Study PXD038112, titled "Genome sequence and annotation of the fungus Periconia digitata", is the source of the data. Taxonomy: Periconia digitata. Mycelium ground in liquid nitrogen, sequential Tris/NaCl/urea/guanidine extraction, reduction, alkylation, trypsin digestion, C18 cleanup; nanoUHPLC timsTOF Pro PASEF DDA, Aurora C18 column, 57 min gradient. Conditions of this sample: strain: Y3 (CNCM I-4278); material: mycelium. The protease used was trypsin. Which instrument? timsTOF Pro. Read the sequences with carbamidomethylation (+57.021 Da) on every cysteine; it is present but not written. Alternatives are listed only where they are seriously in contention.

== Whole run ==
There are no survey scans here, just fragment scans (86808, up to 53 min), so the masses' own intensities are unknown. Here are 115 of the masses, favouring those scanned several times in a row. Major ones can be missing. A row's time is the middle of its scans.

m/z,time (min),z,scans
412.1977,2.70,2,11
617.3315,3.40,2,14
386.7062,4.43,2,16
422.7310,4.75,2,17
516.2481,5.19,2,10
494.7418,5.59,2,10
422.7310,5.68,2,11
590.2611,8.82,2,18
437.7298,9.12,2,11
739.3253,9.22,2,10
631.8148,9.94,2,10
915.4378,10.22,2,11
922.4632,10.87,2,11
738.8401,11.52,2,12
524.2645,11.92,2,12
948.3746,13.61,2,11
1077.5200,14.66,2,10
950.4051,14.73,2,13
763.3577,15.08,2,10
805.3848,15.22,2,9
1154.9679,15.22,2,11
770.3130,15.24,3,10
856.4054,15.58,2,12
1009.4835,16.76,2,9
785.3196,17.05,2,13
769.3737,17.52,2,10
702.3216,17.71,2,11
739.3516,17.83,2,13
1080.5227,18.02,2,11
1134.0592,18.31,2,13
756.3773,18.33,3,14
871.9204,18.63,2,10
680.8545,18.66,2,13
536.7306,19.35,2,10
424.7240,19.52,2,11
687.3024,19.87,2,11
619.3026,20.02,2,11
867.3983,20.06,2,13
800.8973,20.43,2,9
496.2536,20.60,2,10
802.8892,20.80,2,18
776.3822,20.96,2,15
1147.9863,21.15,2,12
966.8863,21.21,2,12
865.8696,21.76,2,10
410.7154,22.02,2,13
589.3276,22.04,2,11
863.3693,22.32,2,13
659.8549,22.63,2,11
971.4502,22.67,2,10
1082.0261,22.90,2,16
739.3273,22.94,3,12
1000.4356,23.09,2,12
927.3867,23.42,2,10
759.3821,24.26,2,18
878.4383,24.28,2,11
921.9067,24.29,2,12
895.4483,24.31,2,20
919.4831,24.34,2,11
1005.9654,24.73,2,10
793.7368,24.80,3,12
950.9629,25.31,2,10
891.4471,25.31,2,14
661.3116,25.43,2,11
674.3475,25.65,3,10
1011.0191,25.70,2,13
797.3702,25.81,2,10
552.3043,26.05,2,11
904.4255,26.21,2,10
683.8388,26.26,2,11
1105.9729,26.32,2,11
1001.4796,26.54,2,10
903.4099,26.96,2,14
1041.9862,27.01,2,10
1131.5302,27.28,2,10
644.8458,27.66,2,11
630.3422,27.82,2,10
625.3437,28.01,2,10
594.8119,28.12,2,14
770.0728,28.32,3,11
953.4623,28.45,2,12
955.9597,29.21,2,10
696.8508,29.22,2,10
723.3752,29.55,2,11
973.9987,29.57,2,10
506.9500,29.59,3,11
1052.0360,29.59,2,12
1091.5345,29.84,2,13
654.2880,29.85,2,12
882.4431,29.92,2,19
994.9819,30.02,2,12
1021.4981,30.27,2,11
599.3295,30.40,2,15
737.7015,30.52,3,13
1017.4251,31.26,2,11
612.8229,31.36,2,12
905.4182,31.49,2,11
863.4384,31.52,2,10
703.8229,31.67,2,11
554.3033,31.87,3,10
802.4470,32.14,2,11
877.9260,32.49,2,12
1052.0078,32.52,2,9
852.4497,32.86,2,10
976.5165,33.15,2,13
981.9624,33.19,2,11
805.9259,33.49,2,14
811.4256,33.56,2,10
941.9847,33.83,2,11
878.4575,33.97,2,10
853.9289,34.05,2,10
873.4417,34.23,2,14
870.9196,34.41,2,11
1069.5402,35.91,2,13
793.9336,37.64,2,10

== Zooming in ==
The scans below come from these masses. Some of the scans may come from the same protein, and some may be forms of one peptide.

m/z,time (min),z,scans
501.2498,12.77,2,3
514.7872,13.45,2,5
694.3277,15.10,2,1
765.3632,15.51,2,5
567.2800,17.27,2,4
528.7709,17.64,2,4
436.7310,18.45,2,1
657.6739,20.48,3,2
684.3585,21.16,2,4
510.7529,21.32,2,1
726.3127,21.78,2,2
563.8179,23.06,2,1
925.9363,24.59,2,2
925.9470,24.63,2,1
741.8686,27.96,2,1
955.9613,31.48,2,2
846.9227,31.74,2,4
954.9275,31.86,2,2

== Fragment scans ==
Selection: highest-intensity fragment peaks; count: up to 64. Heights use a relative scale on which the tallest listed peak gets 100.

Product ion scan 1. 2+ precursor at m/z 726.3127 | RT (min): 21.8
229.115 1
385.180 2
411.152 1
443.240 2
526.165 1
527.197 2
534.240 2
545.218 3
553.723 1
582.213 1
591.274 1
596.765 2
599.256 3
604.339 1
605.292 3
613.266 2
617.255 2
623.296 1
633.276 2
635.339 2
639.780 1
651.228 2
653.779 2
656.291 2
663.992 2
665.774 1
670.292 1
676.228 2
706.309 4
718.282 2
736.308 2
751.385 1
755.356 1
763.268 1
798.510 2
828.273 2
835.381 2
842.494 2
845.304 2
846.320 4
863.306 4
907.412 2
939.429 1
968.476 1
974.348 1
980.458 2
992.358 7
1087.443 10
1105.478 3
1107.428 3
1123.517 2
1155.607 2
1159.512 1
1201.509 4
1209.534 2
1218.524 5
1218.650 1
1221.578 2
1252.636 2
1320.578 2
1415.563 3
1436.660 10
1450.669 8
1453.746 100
Ranking: {"EQSEACGTEIISQ": "85%"}
From: Thioredoxin reductase (PDIGIT_LOCUS5199, A0A9W4XKS2)
Matched peaks: 545.218 = b5 | 845.304 = b8-H2O | 907.412 = y8 | 974.348 = b9-H2O | 992.358 = b9 | 1201.509 = b11-NH3 | 1218.524 = b11

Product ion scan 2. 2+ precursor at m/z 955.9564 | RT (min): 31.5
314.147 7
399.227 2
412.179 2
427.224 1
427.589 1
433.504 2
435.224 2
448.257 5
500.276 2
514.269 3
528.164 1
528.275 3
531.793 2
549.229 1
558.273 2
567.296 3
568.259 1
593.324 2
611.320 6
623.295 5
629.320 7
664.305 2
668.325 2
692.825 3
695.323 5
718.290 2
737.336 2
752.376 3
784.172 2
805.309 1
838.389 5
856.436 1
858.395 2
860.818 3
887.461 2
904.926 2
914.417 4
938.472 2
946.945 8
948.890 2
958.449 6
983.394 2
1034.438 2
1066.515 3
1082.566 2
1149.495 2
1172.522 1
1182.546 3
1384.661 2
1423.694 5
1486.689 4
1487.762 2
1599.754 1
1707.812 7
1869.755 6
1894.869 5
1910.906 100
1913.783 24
Ranking: {"AGGQLTTTDEVENFPGFK": "80%"}
From: Thioredoxin reductase (PDIGIT_LOCUS5199, A0A9W4XKS2), if the peptide is right
Matched peaks: 314.147 = b4 | 427.224 = b5 | 448.257 = y4 | 528.275 = b6 | 611.320 = b7-H2O | 629.320 = b7 | 946.945 = prec-H2O^2 | 1066.515 = y9 | 1599.754 = b16-H2O | 1707.812 = y15-H2O | 1910.906 = prec

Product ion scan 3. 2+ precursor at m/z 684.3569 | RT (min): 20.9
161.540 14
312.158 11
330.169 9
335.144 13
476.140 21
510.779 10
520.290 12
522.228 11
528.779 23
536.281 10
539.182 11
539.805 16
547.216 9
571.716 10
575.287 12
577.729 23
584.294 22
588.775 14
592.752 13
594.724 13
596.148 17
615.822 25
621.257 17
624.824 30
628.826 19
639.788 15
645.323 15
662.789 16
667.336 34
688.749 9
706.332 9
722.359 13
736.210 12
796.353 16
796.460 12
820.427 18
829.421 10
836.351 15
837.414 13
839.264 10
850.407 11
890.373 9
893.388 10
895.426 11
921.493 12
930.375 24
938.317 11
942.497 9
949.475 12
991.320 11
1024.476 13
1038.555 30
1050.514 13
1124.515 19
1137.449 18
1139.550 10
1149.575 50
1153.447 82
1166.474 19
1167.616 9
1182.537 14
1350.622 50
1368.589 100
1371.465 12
Ranking: {"LSEPASHIGGTVVT": "99%"}
From: Amine oxidase (PDIGIT_LOCUS4924, A0A9W4U956)
Matched peaks: 312.158 = b3-H2O | 330.169 = b3 | 510.779 = y11-H2O^2 | 584.294 = y12^2 | 615.822 = b13-H2O^2 | 624.824 = b13^2 | 722.359 = b7 | 949.475 = b10 | 1038.555 = y11 | 1050.514 = b11 | 1149.575 = b12 | 1167.616 = y12

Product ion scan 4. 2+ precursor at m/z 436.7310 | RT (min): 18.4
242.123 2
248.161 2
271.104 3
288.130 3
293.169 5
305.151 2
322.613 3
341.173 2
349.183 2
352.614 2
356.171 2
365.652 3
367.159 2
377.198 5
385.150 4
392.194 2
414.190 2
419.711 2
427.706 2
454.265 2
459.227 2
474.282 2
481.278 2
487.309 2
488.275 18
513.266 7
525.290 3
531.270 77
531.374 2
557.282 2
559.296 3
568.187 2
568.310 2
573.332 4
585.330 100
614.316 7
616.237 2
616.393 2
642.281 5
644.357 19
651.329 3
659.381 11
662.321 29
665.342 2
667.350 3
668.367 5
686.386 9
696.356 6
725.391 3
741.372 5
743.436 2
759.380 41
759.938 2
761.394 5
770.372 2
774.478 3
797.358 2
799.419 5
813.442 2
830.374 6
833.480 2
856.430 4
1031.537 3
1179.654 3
Ranking: {"LDLPGETK": "80%"}
From: Thioredoxin reductase (PDIGIT_LOCUS5199, A0A9W4XKS2), if the peptide is right
Matched peaks: 248.161 = y2 | 377.198 = y3 | 513.266 = y5-H2O | 531.270 = y5 | 644.357 = y6 | 741.372 = y7-H2O | 759.380 = y7

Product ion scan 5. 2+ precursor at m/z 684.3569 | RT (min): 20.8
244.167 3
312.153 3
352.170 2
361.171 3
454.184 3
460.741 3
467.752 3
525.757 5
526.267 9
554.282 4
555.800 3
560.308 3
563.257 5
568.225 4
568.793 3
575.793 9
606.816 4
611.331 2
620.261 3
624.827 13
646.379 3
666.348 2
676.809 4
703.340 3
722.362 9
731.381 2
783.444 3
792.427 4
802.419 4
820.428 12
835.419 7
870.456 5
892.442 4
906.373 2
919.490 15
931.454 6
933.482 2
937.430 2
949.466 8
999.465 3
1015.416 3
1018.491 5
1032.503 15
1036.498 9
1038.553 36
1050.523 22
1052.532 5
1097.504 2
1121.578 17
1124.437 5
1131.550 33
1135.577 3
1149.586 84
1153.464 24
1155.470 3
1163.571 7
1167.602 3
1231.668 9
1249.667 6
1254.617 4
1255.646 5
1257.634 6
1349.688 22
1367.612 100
The same precursor as scan 3 and at about the same time. Shared peaks include scan 3's b10, b11, b12, b13^2, y11 and y12.
Ranking: {"LSEPASHIGGTVVT": "99%"}
From: Amine oxidase (PDIGIT_LOCUS4924, A0A9W4U956)
Matched peaks: 312.153 = b3-H2O | 525.757 = b11^2 | 624.827 = b13^2 | 646.379 = y7 | 783.444 = y8 | 835.419 = b8 | 870.456 = y9 | 892.442 = b9 | 931.454 = b10-H2O | 949.466 = b10 | 1032.503 = b11-H2O | 1038.553 = y11 | 1050.523 = b11 | 1131.550 = b12-H2O | 1149.586 = b12 | 1167.602 = y12 | 1254.617 = y13

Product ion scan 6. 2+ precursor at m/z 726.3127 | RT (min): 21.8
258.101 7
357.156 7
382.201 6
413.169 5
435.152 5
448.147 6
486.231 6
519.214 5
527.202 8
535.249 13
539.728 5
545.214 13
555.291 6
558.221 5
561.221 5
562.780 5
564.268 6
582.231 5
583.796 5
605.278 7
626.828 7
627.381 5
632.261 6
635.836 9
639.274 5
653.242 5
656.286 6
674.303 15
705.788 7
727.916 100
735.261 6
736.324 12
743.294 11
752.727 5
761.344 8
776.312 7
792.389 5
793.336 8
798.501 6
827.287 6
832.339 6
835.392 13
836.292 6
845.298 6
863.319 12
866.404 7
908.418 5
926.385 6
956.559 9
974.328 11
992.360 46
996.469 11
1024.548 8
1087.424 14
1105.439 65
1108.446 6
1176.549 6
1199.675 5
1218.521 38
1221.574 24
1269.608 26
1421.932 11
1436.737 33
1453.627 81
Same precursor as scan 1 and at about the same time. Recurring here: that scan's b5, b9 and b11.
Ranking: {"EQSEACGTEIISQ": "75%"}
From: Thioredoxin reductase (PDIGIT_LOCUS5199, A0A9W4XKS2), if the peptide is right
Matched peaks: 448.147 = internal-SEAC | 527.202 = b5-H2O | 545.214 = b5 | 845.298 = b8-H2O | 863.319 = b8 | 974.328 = b9-H2O | 992.360 = b9 | 1087.424 = b10-H2O | 1105.439 = b10 | 1218.521 = b11

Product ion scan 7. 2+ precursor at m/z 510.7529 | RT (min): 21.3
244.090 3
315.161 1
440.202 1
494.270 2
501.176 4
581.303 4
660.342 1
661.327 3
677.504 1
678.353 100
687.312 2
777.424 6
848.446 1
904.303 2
Ranking: {"DGAVPSFATR": "99%"}
From: homogentisate 1,2-dioxygenase (PDIGIT_LOCUS1062, A0A9W4XK37)
Matched peaks: 244.090 = b3 | 494.270 = y4 | 581.303 = y5 | 660.342 = y6-H2O | 661.327 = y6-NH3 | 678.353 = y6 | 777.424 = y7 | 848.446 = y8

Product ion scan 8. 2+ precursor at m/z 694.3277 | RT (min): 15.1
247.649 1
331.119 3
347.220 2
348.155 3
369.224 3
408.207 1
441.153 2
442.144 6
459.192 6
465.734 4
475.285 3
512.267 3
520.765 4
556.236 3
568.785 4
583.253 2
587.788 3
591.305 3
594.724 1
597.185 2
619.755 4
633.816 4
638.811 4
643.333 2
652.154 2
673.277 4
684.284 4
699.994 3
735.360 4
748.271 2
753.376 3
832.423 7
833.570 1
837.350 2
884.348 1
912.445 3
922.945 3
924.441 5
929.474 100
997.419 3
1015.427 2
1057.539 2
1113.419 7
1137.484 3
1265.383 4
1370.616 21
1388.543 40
Ranking: {"SENQPPEMQISK": "75%"}
From: homogentisate 1,2-dioxygenase (PDIGIT_LOCUS1062, A0A9W4XK37), if the peptide is right
Matched peaks: 331.119 = b3 | 408.207 = y7-NH3^2 | 459.192 = b4 | 475.285 = y4 | 520.765 = y9-NH3^2 | 556.236 = b5 | 583.253 = internal-PPEMQ | 735.360 = y6 | 832.423 = y7 | 912.445 = y8-NH3 | 929.474 = y8 | 1057.539 = y9 | 1137.484 = b10-NH3

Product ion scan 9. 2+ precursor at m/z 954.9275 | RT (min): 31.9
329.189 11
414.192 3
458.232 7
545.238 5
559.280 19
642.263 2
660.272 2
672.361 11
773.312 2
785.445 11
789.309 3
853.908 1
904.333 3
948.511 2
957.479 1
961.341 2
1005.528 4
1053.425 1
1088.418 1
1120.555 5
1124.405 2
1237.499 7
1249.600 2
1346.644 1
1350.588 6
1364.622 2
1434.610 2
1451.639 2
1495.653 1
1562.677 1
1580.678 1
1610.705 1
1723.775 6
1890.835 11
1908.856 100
Ranking: {"GQLDMDEDGYLITEPGR": "99%"}
From: Thioredoxin reductase (PDIGIT_LOCUS5199, A0A9W4XKS2)
Matched peaks: 329.189 = y3 | 414.192 = b4 | 458.232 = y4 | 545.238 = b5 | 559.280 = y5 | 642.263 = b6-H2O | 660.272 = b6 | 672.361 = y6 | 785.445 = y7 | 789.309 = b7 | 904.333 = b8 | 948.511 = y8 | 961.341 = b9 | 1005.528 = y9 | 1120.555 = y10 | 1124.405 = b10 | 1237.499 = b11 | 1249.600 = y11 | 1346.644 = y12-H2O | 1350.588 = b12 | 1364.622 = y12 | 1434.610 = b13-NH3 | 1451.639 = b13 | 1495.653 = y13 | 1562.677 = b14-H2O | 1580.678 = b14 | 1610.705 = y14 | 1723.775 = y15 | 1908.856 = prec

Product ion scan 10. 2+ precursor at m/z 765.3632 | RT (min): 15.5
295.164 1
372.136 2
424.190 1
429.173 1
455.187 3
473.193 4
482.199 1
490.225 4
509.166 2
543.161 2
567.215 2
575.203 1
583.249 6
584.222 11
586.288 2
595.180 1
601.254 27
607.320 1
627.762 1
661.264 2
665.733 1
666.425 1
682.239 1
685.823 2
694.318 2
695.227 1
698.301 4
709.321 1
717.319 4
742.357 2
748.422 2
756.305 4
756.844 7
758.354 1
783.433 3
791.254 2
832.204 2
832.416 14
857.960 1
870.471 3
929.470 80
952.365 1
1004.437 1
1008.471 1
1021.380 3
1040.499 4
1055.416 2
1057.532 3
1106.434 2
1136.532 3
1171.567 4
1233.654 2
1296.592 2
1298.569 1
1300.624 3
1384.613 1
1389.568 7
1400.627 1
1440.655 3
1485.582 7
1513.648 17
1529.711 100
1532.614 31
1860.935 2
Ranking: {"AASENQPPEMQISK": "99%"}
From: homogentisate 1,2-dioxygenase (PDIGIT_LOCUS1062, A0A9W4XK37)
Matched peaks: 455.187 = b5-H2O | 473.193 = b5 | 583.249 = b6-H2O | 584.222 = b6-NH3 | 586.288 = y10^2 | 601.254 = b6 | 685.823 = y12-NH3^2 | 694.318 = y12^2 | 698.301 = b7 | 756.844 = prec-NH3^2 | 832.416 = y7 | 929.470 = y8 | 1040.499 = y9-NH3 | 1057.532 = y9 | 1171.567 = y10 | 1296.592 = b12 | 1300.624 = y11 | 1440.655 = y13-H2O | 1529.711 = prec

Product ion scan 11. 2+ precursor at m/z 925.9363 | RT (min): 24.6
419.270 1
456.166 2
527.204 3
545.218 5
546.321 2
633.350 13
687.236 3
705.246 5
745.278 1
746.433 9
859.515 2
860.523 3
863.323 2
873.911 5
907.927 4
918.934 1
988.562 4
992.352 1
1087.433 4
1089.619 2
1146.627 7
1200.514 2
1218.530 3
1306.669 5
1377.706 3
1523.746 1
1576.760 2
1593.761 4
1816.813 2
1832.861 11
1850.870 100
Against scan 1, this peptide measures about 399.25 Da heavier. The peaks in common include scan 1's b5, b9 and b11. Moved by the same mass: that scan's y8 to 1306.669 (y12 here).
Ranking: {"EQSEACGTEIISQTVAK": "99%"}
From: Thioredoxin reductase (PDIGIT_LOCUS5199, A0A9W4XKS2)
Matched peaks: 456.166 = b4-H2O | 527.204 = b5-H2O | 545.218 = b5 | 546.321 = y5 | 633.350 = y6 | 687.236 = b6-H2O | 705.246 = b6 | 746.433 = y7 | 859.515 = y8 | 863.323 = b8 | 988.562 = y9 | 992.352 = b9 | 1087.433 = b10-H2O | 1089.619 = y10 | 1146.627 = y11 | 1200.514 = b11-H2O | 1218.530 = b11 | 1306.669 = y12 | 1377.706 = y13 | 1576.760 = y15-NH3 | 1593.761 = y15 | 1850.870 = prec

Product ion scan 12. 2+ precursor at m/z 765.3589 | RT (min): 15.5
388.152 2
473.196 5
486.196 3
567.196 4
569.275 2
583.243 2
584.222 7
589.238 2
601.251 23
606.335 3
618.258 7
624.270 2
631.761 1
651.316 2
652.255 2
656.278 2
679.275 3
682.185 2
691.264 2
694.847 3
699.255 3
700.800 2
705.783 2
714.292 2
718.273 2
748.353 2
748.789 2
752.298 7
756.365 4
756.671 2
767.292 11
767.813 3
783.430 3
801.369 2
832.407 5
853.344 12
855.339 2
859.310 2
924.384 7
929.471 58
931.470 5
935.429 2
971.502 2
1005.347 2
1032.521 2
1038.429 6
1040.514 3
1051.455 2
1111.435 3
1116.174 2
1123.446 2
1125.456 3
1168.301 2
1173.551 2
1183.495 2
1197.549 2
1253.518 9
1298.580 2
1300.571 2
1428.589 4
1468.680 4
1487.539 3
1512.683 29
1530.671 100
Same precursor as scan 10 and at about the same time. The peaks in common include that scan's b5, b6, y7 and y8.
Ranking: {"AASENQPPEMQISK": "90%"}
From: homogentisate 1,2-dioxygenase (PDIGIT_LOCUS1062, A0A9W4XK37)
Matched peaks: 473.196 = b5 | 486.196 = internal-PEMQ | 583.243 = b6-H2O | 584.222 = b6-NH3 | 601.251 = b6 | 606.335 = y5 | 756.365 = prec-H2O^2 | 832.407 = y7 | 924.384 = b9 | 929.471 = y8 | 1038.429 = b10-NH3 | 1040.514 = y9-NH3 | 1183.495 = b11

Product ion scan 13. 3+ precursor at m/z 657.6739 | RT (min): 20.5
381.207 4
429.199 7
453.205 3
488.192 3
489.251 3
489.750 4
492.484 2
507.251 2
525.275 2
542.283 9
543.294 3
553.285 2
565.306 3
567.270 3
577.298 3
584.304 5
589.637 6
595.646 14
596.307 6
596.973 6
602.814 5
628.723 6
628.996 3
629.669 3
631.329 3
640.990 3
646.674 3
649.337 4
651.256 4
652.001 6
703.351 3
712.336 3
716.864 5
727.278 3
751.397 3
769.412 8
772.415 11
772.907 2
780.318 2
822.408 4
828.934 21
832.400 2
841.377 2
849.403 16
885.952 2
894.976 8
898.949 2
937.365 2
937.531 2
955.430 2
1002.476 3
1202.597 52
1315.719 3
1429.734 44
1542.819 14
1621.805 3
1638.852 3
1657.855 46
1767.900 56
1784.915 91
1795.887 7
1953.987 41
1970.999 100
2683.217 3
Ranking: {"SVQNLNLPQKPQQDFSK": "99%"}
From: Amine oxidase (PDIGIT_LOCUS4924, A0A9W4U956)
Matched peaks: 381.207 = y3 | 429.199 = b4 | 489.251 = y8^2 | 542.283 = b5 | 553.285 = y9^2 | 595.646 = y15^3 | 649.337 = y11-H2O^2 | 652.001 = prec-NH3^3 | 751.397 = b7-H2O | 769.412 = b7 | 828.934 = y14^2 | 849.403 = y7 | 1202.597 = y10 | 1429.734 = y12 | 1542.819 = y13 | 1638.852 = y14-H2O | 1767.900 = y15-NH3 | 1784.915 = y15

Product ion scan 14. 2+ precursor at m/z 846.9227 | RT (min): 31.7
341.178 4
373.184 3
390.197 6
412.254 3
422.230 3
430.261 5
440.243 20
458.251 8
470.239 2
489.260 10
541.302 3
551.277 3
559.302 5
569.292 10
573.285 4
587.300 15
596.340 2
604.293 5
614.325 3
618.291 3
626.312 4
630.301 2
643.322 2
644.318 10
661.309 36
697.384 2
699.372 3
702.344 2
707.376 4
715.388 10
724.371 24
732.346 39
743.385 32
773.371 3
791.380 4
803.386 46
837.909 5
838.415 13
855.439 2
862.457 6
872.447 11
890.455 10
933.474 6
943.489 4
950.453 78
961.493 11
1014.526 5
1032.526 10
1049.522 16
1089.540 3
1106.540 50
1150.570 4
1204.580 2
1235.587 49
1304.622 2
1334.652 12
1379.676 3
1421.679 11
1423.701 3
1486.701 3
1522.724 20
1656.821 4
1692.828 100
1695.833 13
Ranking: {"GLTSVEGVFAAGDVQDK": "99%"}
From: Thioredoxin reductase (PDIGIT_LOCUS5199, A0A9W4XKS2)
Matched peaks: 341.178 = b4-H2O | 390.197 = y3 | 430.261 = a5 | 440.243 = b5-H2O | 458.251 = b5 | 489.260 = y4 | 559.302 = a6 | 569.292 = b6-H2O | 587.300 = b6 | 604.293 = y5 | 618.291 = y12^2 | 626.312 = b7-H2O | 644.318 = b7 | 661.309 = y6 | 702.344 = y14-H2O^2 | 715.388 = a8 | 732.346 = y7 | 743.385 = b8 | 803.386 = y8 | 837.909 = prec-H2O^2 | 838.415 = prec-NH3^2 | 862.457 = a9 | 872.447 = b9-H2O | 890.455 = b9 | 943.489 = b10-H2O | 950.453 = y9 | 961.493 = b10 | 1014.526 = b11-H2O | 1032.526 = b11 | 1049.522 = y10 | 1089.540 = b12 | 1106.540 = y11 | 1204.580 = b13 | 1235.587 = y12 | 1334.652 = y13 | 1421.679 = y14 | 1522.724 = y15 | 1692.828 = prec

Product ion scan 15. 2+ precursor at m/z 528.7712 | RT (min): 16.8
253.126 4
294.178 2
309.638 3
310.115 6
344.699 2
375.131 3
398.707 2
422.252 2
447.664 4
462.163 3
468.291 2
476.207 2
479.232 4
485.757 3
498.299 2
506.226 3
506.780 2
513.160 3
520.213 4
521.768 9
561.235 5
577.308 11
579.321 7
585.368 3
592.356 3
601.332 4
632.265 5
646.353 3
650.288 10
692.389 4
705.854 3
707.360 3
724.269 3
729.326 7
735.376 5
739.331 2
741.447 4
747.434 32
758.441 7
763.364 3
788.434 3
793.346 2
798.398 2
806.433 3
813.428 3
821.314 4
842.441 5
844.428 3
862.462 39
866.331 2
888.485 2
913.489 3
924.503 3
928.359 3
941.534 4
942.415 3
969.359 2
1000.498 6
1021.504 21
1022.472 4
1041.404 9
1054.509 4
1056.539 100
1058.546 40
Ranking: {"GHDPATALFK": "40%"}
From: Thioredoxin reductase (PDIGIT_LOCUS5199, A0A9W4XKS2), if the peptide is right
Matched peaks: 294.178 = y2 | 310.115 = b3 | 561.235 = b6-H2O | 601.332 = internal-PATALF | 632.265 = b7-H2O | 650.288 = b7 | 735.376 = a8 | 747.434 = y7 | 763.364 = b8 | 862.462 = y8 | 1056.539 = prec

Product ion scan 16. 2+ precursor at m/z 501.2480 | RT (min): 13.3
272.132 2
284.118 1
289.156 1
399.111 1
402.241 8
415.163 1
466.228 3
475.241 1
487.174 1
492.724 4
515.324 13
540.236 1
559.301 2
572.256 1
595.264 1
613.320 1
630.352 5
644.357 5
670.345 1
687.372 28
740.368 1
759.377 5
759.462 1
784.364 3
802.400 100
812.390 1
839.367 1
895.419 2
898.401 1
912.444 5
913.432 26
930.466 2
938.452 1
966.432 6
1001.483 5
Ranking: {"AQDGDILNR": "99%"}
From: Amine oxidase (PDIGIT_LOCUS4924, A0A9W4U956)
Matched peaks: 272.132 = y2-NH3 | 289.156 = y2 | 402.241 = y3 | 487.174 = b5 | 515.324 = y4 | 613.320 = y5-NH3 | 630.352 = y5 | 670.345 = y6-NH3 | 687.372 = y6 | 802.400 = y7 | 912.444 = y8-H2O | 913.432 = y8-NH3 | 930.466 = y8

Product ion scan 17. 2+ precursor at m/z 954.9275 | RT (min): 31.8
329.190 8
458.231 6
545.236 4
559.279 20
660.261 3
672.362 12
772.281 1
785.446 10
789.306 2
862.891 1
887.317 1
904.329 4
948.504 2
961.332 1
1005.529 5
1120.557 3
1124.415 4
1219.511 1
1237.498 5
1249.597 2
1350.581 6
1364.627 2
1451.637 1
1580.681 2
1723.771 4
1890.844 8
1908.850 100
The same precursor as scan 9 and at about the same time. The peaks in common include that scan's y6, y7, y8, y9, y10, y11, y12 and y15.
Ranking: {"GQLDMDEDGYLITEPGR": "99%"}
From: Thioredoxin reductase (PDIGIT_LOCUS5199, A0A9W4XKS2)
Matched peaks: 329.190 = y3 | 458.231 = y4 | 545.236 = b5 | 559.279 = y5 | 660.261 = b6 | 672.362 = y6 | 772.281 = b7-NH3 | 785.446 = y7 | 789.306 = b7 | 904.329 = b8 | 948.504 = y8 | 1005.529 = y9 | 1120.557 = y10 | 1124.415 = b10 | 1237.498 = b11 | 1249.597 = y11 | 1350.581 = b12 | 1364.627 = y12 | 1451.637 = b13 | 1580.681 = b14 | 1723.771 = y15 | 1908.850 = prec

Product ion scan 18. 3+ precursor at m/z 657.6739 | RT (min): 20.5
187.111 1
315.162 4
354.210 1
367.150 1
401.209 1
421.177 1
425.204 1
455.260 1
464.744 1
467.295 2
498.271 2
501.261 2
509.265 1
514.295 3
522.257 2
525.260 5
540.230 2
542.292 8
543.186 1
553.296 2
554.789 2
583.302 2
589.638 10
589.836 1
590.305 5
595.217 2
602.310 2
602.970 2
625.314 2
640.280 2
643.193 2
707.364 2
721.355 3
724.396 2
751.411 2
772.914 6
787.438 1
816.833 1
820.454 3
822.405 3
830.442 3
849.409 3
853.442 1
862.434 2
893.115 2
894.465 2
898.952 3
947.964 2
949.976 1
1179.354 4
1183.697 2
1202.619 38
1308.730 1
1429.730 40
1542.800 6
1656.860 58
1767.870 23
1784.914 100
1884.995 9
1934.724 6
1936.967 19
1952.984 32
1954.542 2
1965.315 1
The same precursor as scan 13 and at about the same time. Recurring here: that scan's b5, y7, y9^2, y10, y12, y13 and y15.
Ranking: {"SVQNLNLPQKPQQDFSK": "75%"}
From: Amine oxidase (PDIGIT_LOCUS4924, A0A9W4U956), if the peptide is right
Matched peaks: 187.111 = b2 | 315.162 = b3 | 354.210 = internal-PQK | 425.204 = y7^2 | 455.260 = internal-VQNL | 467.295 = internal-LPQK | 514.295 = a5 | 525.260 = b5-NH3 | 542.292 = b5 | 553.296 = y9^2 | 751.411 = b7-H2O | 849.409 = y7 | 1202.619 = y10 | 1429.730 = y12 | 1542.800 = y13 | 1656.860 = y14 | 1767.870 = y15-NH3 | 1784.914 = y15

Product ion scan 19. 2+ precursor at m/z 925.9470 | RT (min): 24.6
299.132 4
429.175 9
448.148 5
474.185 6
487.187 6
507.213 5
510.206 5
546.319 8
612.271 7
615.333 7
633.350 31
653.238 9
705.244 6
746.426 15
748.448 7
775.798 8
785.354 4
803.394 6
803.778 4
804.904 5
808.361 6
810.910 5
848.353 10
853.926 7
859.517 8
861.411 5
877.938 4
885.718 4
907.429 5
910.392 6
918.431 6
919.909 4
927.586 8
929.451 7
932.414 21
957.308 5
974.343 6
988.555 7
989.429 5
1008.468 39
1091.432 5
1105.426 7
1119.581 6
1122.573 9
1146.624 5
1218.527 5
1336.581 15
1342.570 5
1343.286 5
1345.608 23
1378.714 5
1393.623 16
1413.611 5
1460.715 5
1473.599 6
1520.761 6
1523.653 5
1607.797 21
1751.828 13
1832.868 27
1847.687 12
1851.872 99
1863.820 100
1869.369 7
The same precursor as scan 11 and at about the same time. The peaks in common include that scan's b6, b11, y5, y6, y7, y8, y9 and y11.
Ranking: {"EQSEACGTEIISQTVAK": "90%"}
From: Thioredoxin reductase (PDIGIT_LOCUS5199, A0A9W4XKS2)
Matched peaks: 474.185 = b4 | 546.319 = y5 | 615.333 = y6-H2O | 633.350 = y6 | 705.244 = b6 | 746.426 = y7 | 859.517 = y8 | 861.411 = y16^2 | 974.343 = b9-H2O | 988.555 = y9 | 1105.426 = b10 | 1146.624 = y11 | 1218.527 = b11

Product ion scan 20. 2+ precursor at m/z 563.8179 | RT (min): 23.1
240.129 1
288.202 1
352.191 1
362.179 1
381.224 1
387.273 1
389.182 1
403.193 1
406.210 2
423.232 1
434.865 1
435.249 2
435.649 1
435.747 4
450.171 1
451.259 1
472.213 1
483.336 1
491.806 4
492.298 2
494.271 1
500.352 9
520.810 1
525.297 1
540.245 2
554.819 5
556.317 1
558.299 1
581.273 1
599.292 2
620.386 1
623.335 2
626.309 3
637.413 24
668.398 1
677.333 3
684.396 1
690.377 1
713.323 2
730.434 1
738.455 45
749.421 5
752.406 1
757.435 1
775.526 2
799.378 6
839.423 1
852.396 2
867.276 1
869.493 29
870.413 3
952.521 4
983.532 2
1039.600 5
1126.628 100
Ranking: {"SGLMTHLVIR": "99%"}
From: Thioredoxin reductase (PDIGIT_LOCUS5199, A0A9W4XKS2)
Matched peaks: 240.129 = b3-H2O | 288.202 = y2 | 387.273 = y3 | 389.182 = b4 | 435.249 = y7^2 | 472.213 = b5-H2O | 500.352 = y4 | 554.819 = prec-H2O^2 | 620.386 = y5-NH3 | 637.413 = y5 | 738.455 = y6 | 839.423 = b8 | 869.493 = y7 | 952.521 = b9 | 1039.600 = y9 | 1126.628 = prec

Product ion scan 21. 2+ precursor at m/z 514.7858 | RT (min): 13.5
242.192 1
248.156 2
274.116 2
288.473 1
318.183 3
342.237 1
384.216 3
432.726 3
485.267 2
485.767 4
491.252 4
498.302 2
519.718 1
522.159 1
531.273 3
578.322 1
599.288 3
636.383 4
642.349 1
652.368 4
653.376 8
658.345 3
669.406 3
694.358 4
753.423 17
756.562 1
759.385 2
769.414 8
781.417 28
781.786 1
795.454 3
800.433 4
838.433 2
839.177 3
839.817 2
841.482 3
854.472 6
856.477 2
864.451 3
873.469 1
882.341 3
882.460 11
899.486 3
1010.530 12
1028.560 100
Ranking: {"RLDLPGETK": "70%"}
From: Thioredoxin reductase (PDIGIT_LOCUS5199, A0A9W4XKS2), if the peptide is right
Matched peaks: 242.192 = a2 | 248.156 = y2 | 318.183 = b6-NH3^2 | 432.726 = b8-H2O^2 | 498.302 = b4 | 531.273 = y5 | 578.322 = b5-NH3 | 652.368 = b6 | 753.423 = a7 | 759.385 = y7 | 781.417 = b7 | 854.472 = y8-H2O | 864.451 = b8-H2O | 882.460 = b8 | 1028.560 = prec

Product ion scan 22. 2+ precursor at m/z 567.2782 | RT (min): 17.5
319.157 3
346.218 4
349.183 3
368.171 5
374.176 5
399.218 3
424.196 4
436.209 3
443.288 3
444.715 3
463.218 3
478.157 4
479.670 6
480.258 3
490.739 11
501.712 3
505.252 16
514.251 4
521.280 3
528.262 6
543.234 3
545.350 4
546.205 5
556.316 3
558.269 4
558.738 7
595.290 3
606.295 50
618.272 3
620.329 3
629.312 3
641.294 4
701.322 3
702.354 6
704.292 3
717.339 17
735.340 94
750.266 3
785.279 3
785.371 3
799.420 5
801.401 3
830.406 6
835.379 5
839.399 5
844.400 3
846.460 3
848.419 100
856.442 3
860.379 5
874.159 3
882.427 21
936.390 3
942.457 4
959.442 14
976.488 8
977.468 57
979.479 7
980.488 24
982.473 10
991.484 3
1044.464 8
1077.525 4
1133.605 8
Ranking: {"GVELETCAVR": "99%"}
From: Amine oxidase (PDIGIT_LOCUS4924, A0A9W4U956)
Matched peaks: 368.171 = y6^2 | 399.218 = b4 | 505.252 = y4 | 528.262 = b5 | 558.269 = prec-H2O^2 | 606.295 = y5 | 629.312 = b6 | 717.339 = y6-H2O | 735.340 = y6 | 830.406 = y7-H2O | 848.419 = y7 | 860.379 = b8 | 959.442 = b9 | 977.468 = y8

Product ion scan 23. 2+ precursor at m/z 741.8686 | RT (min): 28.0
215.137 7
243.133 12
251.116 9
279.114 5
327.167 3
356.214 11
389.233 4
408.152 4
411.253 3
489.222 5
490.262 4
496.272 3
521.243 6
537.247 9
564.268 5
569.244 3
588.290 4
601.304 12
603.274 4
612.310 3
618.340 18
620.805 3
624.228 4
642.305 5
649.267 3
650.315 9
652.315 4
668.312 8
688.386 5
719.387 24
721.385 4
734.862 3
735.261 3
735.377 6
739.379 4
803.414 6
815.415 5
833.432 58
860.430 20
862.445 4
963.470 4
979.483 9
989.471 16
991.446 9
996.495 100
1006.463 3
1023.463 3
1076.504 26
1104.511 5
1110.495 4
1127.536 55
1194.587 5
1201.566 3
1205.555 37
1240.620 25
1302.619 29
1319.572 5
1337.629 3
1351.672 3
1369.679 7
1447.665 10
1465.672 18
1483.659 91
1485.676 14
Ranking: {"IEIMYNTGATEIK": "99%"}
From: Thioredoxin reductase (PDIGIT_LOCUS5199, A0A9W4XKS2)
Matched peaks: 215.137 = a2 | 243.133 = b2 | 356.214 = b3 | 389.233 = y3 | 564.268 = y10^2 | 601.304 = y6-NH3 | 612.310 = y11-NH3^2 | 618.340 = y6 | 620.805 = y11^2 | 650.315 = b5 | 719.387 = y7 | 815.415 = y8-H2O | 833.432 = y8 | 979.483 = y9-NH3 | 996.495 = y9 | 1076.504 = b10-H2O | 1110.495 = y10-NH3 | 1127.536 = y10 | 1205.555 = b11-H2O | 1240.620 = y11 | 1351.672 = y12-H2O | 1369.679 = y12

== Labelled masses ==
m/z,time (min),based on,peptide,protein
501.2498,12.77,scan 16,AQDGDILNR,Amine oxidase (A0A9W4U956)
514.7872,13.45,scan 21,RLDLPGETK (uncertain),"Thioredoxin reductase (A0A9W4XKS2), if the peptide is right"
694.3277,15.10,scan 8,SENQPPEMQISK (uncertain),"homogentisate 1,2-dioxygenase (A0A9W4XK37), if the peptide is right"
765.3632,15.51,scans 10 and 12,AASENQPPEMQISK,"homogentisate 1,2-dioxygenase (A0A9W4XK37)"
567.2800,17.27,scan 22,GVELETCAVR,Amine oxidase (A0A9W4U956)
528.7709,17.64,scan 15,GHDPATALFK (only a guess),"Thioredoxin reductase (A0A9W4XKS2), if the peptide is right"
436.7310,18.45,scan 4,LDLPGETK (uncertain),"Thioredoxin reductase (A0A9W4XKS2), if the peptide is right"
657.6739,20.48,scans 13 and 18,SVQNLNLPQKPQQDFSK,Amine oxidase (A0A9W4U956)
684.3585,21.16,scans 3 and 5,LSEPASHIGGTVVT,Amine oxidase (A0A9W4U956)
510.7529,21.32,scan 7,DGAVPSFATR,"homogentisate 1,2-dioxygenase (A0A9W4XK37)"
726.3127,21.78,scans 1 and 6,EQSEACGTEIISQ,Thioredoxin reductase (A0A9W4XKS2)
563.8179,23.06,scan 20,SGLMTHLVIR,Thioredoxin reductase (A0A9W4XKS2)
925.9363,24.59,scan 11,EQSEACGTEIISQTVAK,Thioredoxin reductase (A0A9W4XKS2)
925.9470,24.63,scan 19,EQSEACGTEIISQTVAK,Thioredoxin reductase (A0A9W4XKS2)
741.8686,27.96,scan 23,IEIMYNTGATEIK,Thioredoxin reductase (A0A9W4XKS2)
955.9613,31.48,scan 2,AGGQLTTTDEVENFPGFK (uncertain),"Thioredoxin reductase (A0A9W4XKS2), if the peptide is right"
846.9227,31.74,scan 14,GLTSVEGVFAAGDVQDK,Thioredoxin reductase (A0A9W4XKS2)
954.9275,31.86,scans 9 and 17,GQLDMDEDGYLITEPGR,Thioredoxin reductase (A0A9W4XKS2)

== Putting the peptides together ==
- Scans 1, 9, 11, 14, 17, 19, 20 and 23: 6 peptides of Thioredoxin reductase (PDIGIT_LOCUS5199, A0A9W4XKS2). These scans cover residues 71-87, 208-220, 226-235 and 265-298 of its 356 residues. Scans 2, 4, 6, 15 and 21 may belong here too.
- Scans 3, 5, 13, 16 and 22: 4 peptides of Amine oxidase (PDIGIT_LOCUS4924, A0A9W4U956). These scans cover residues 668-684, 736-744 and 761-784 of its 784 residues. Scan 18 may belong here too.
- Scans 7, 10 and 12: 2 peptides of homogentisate 1,2-dioxygenase (PDIGIT_LOCUS1062, A0A9W4XK37). These scans cover residues 23-32 and 413-426 of its 490 residues. Scan 8 may belong here too.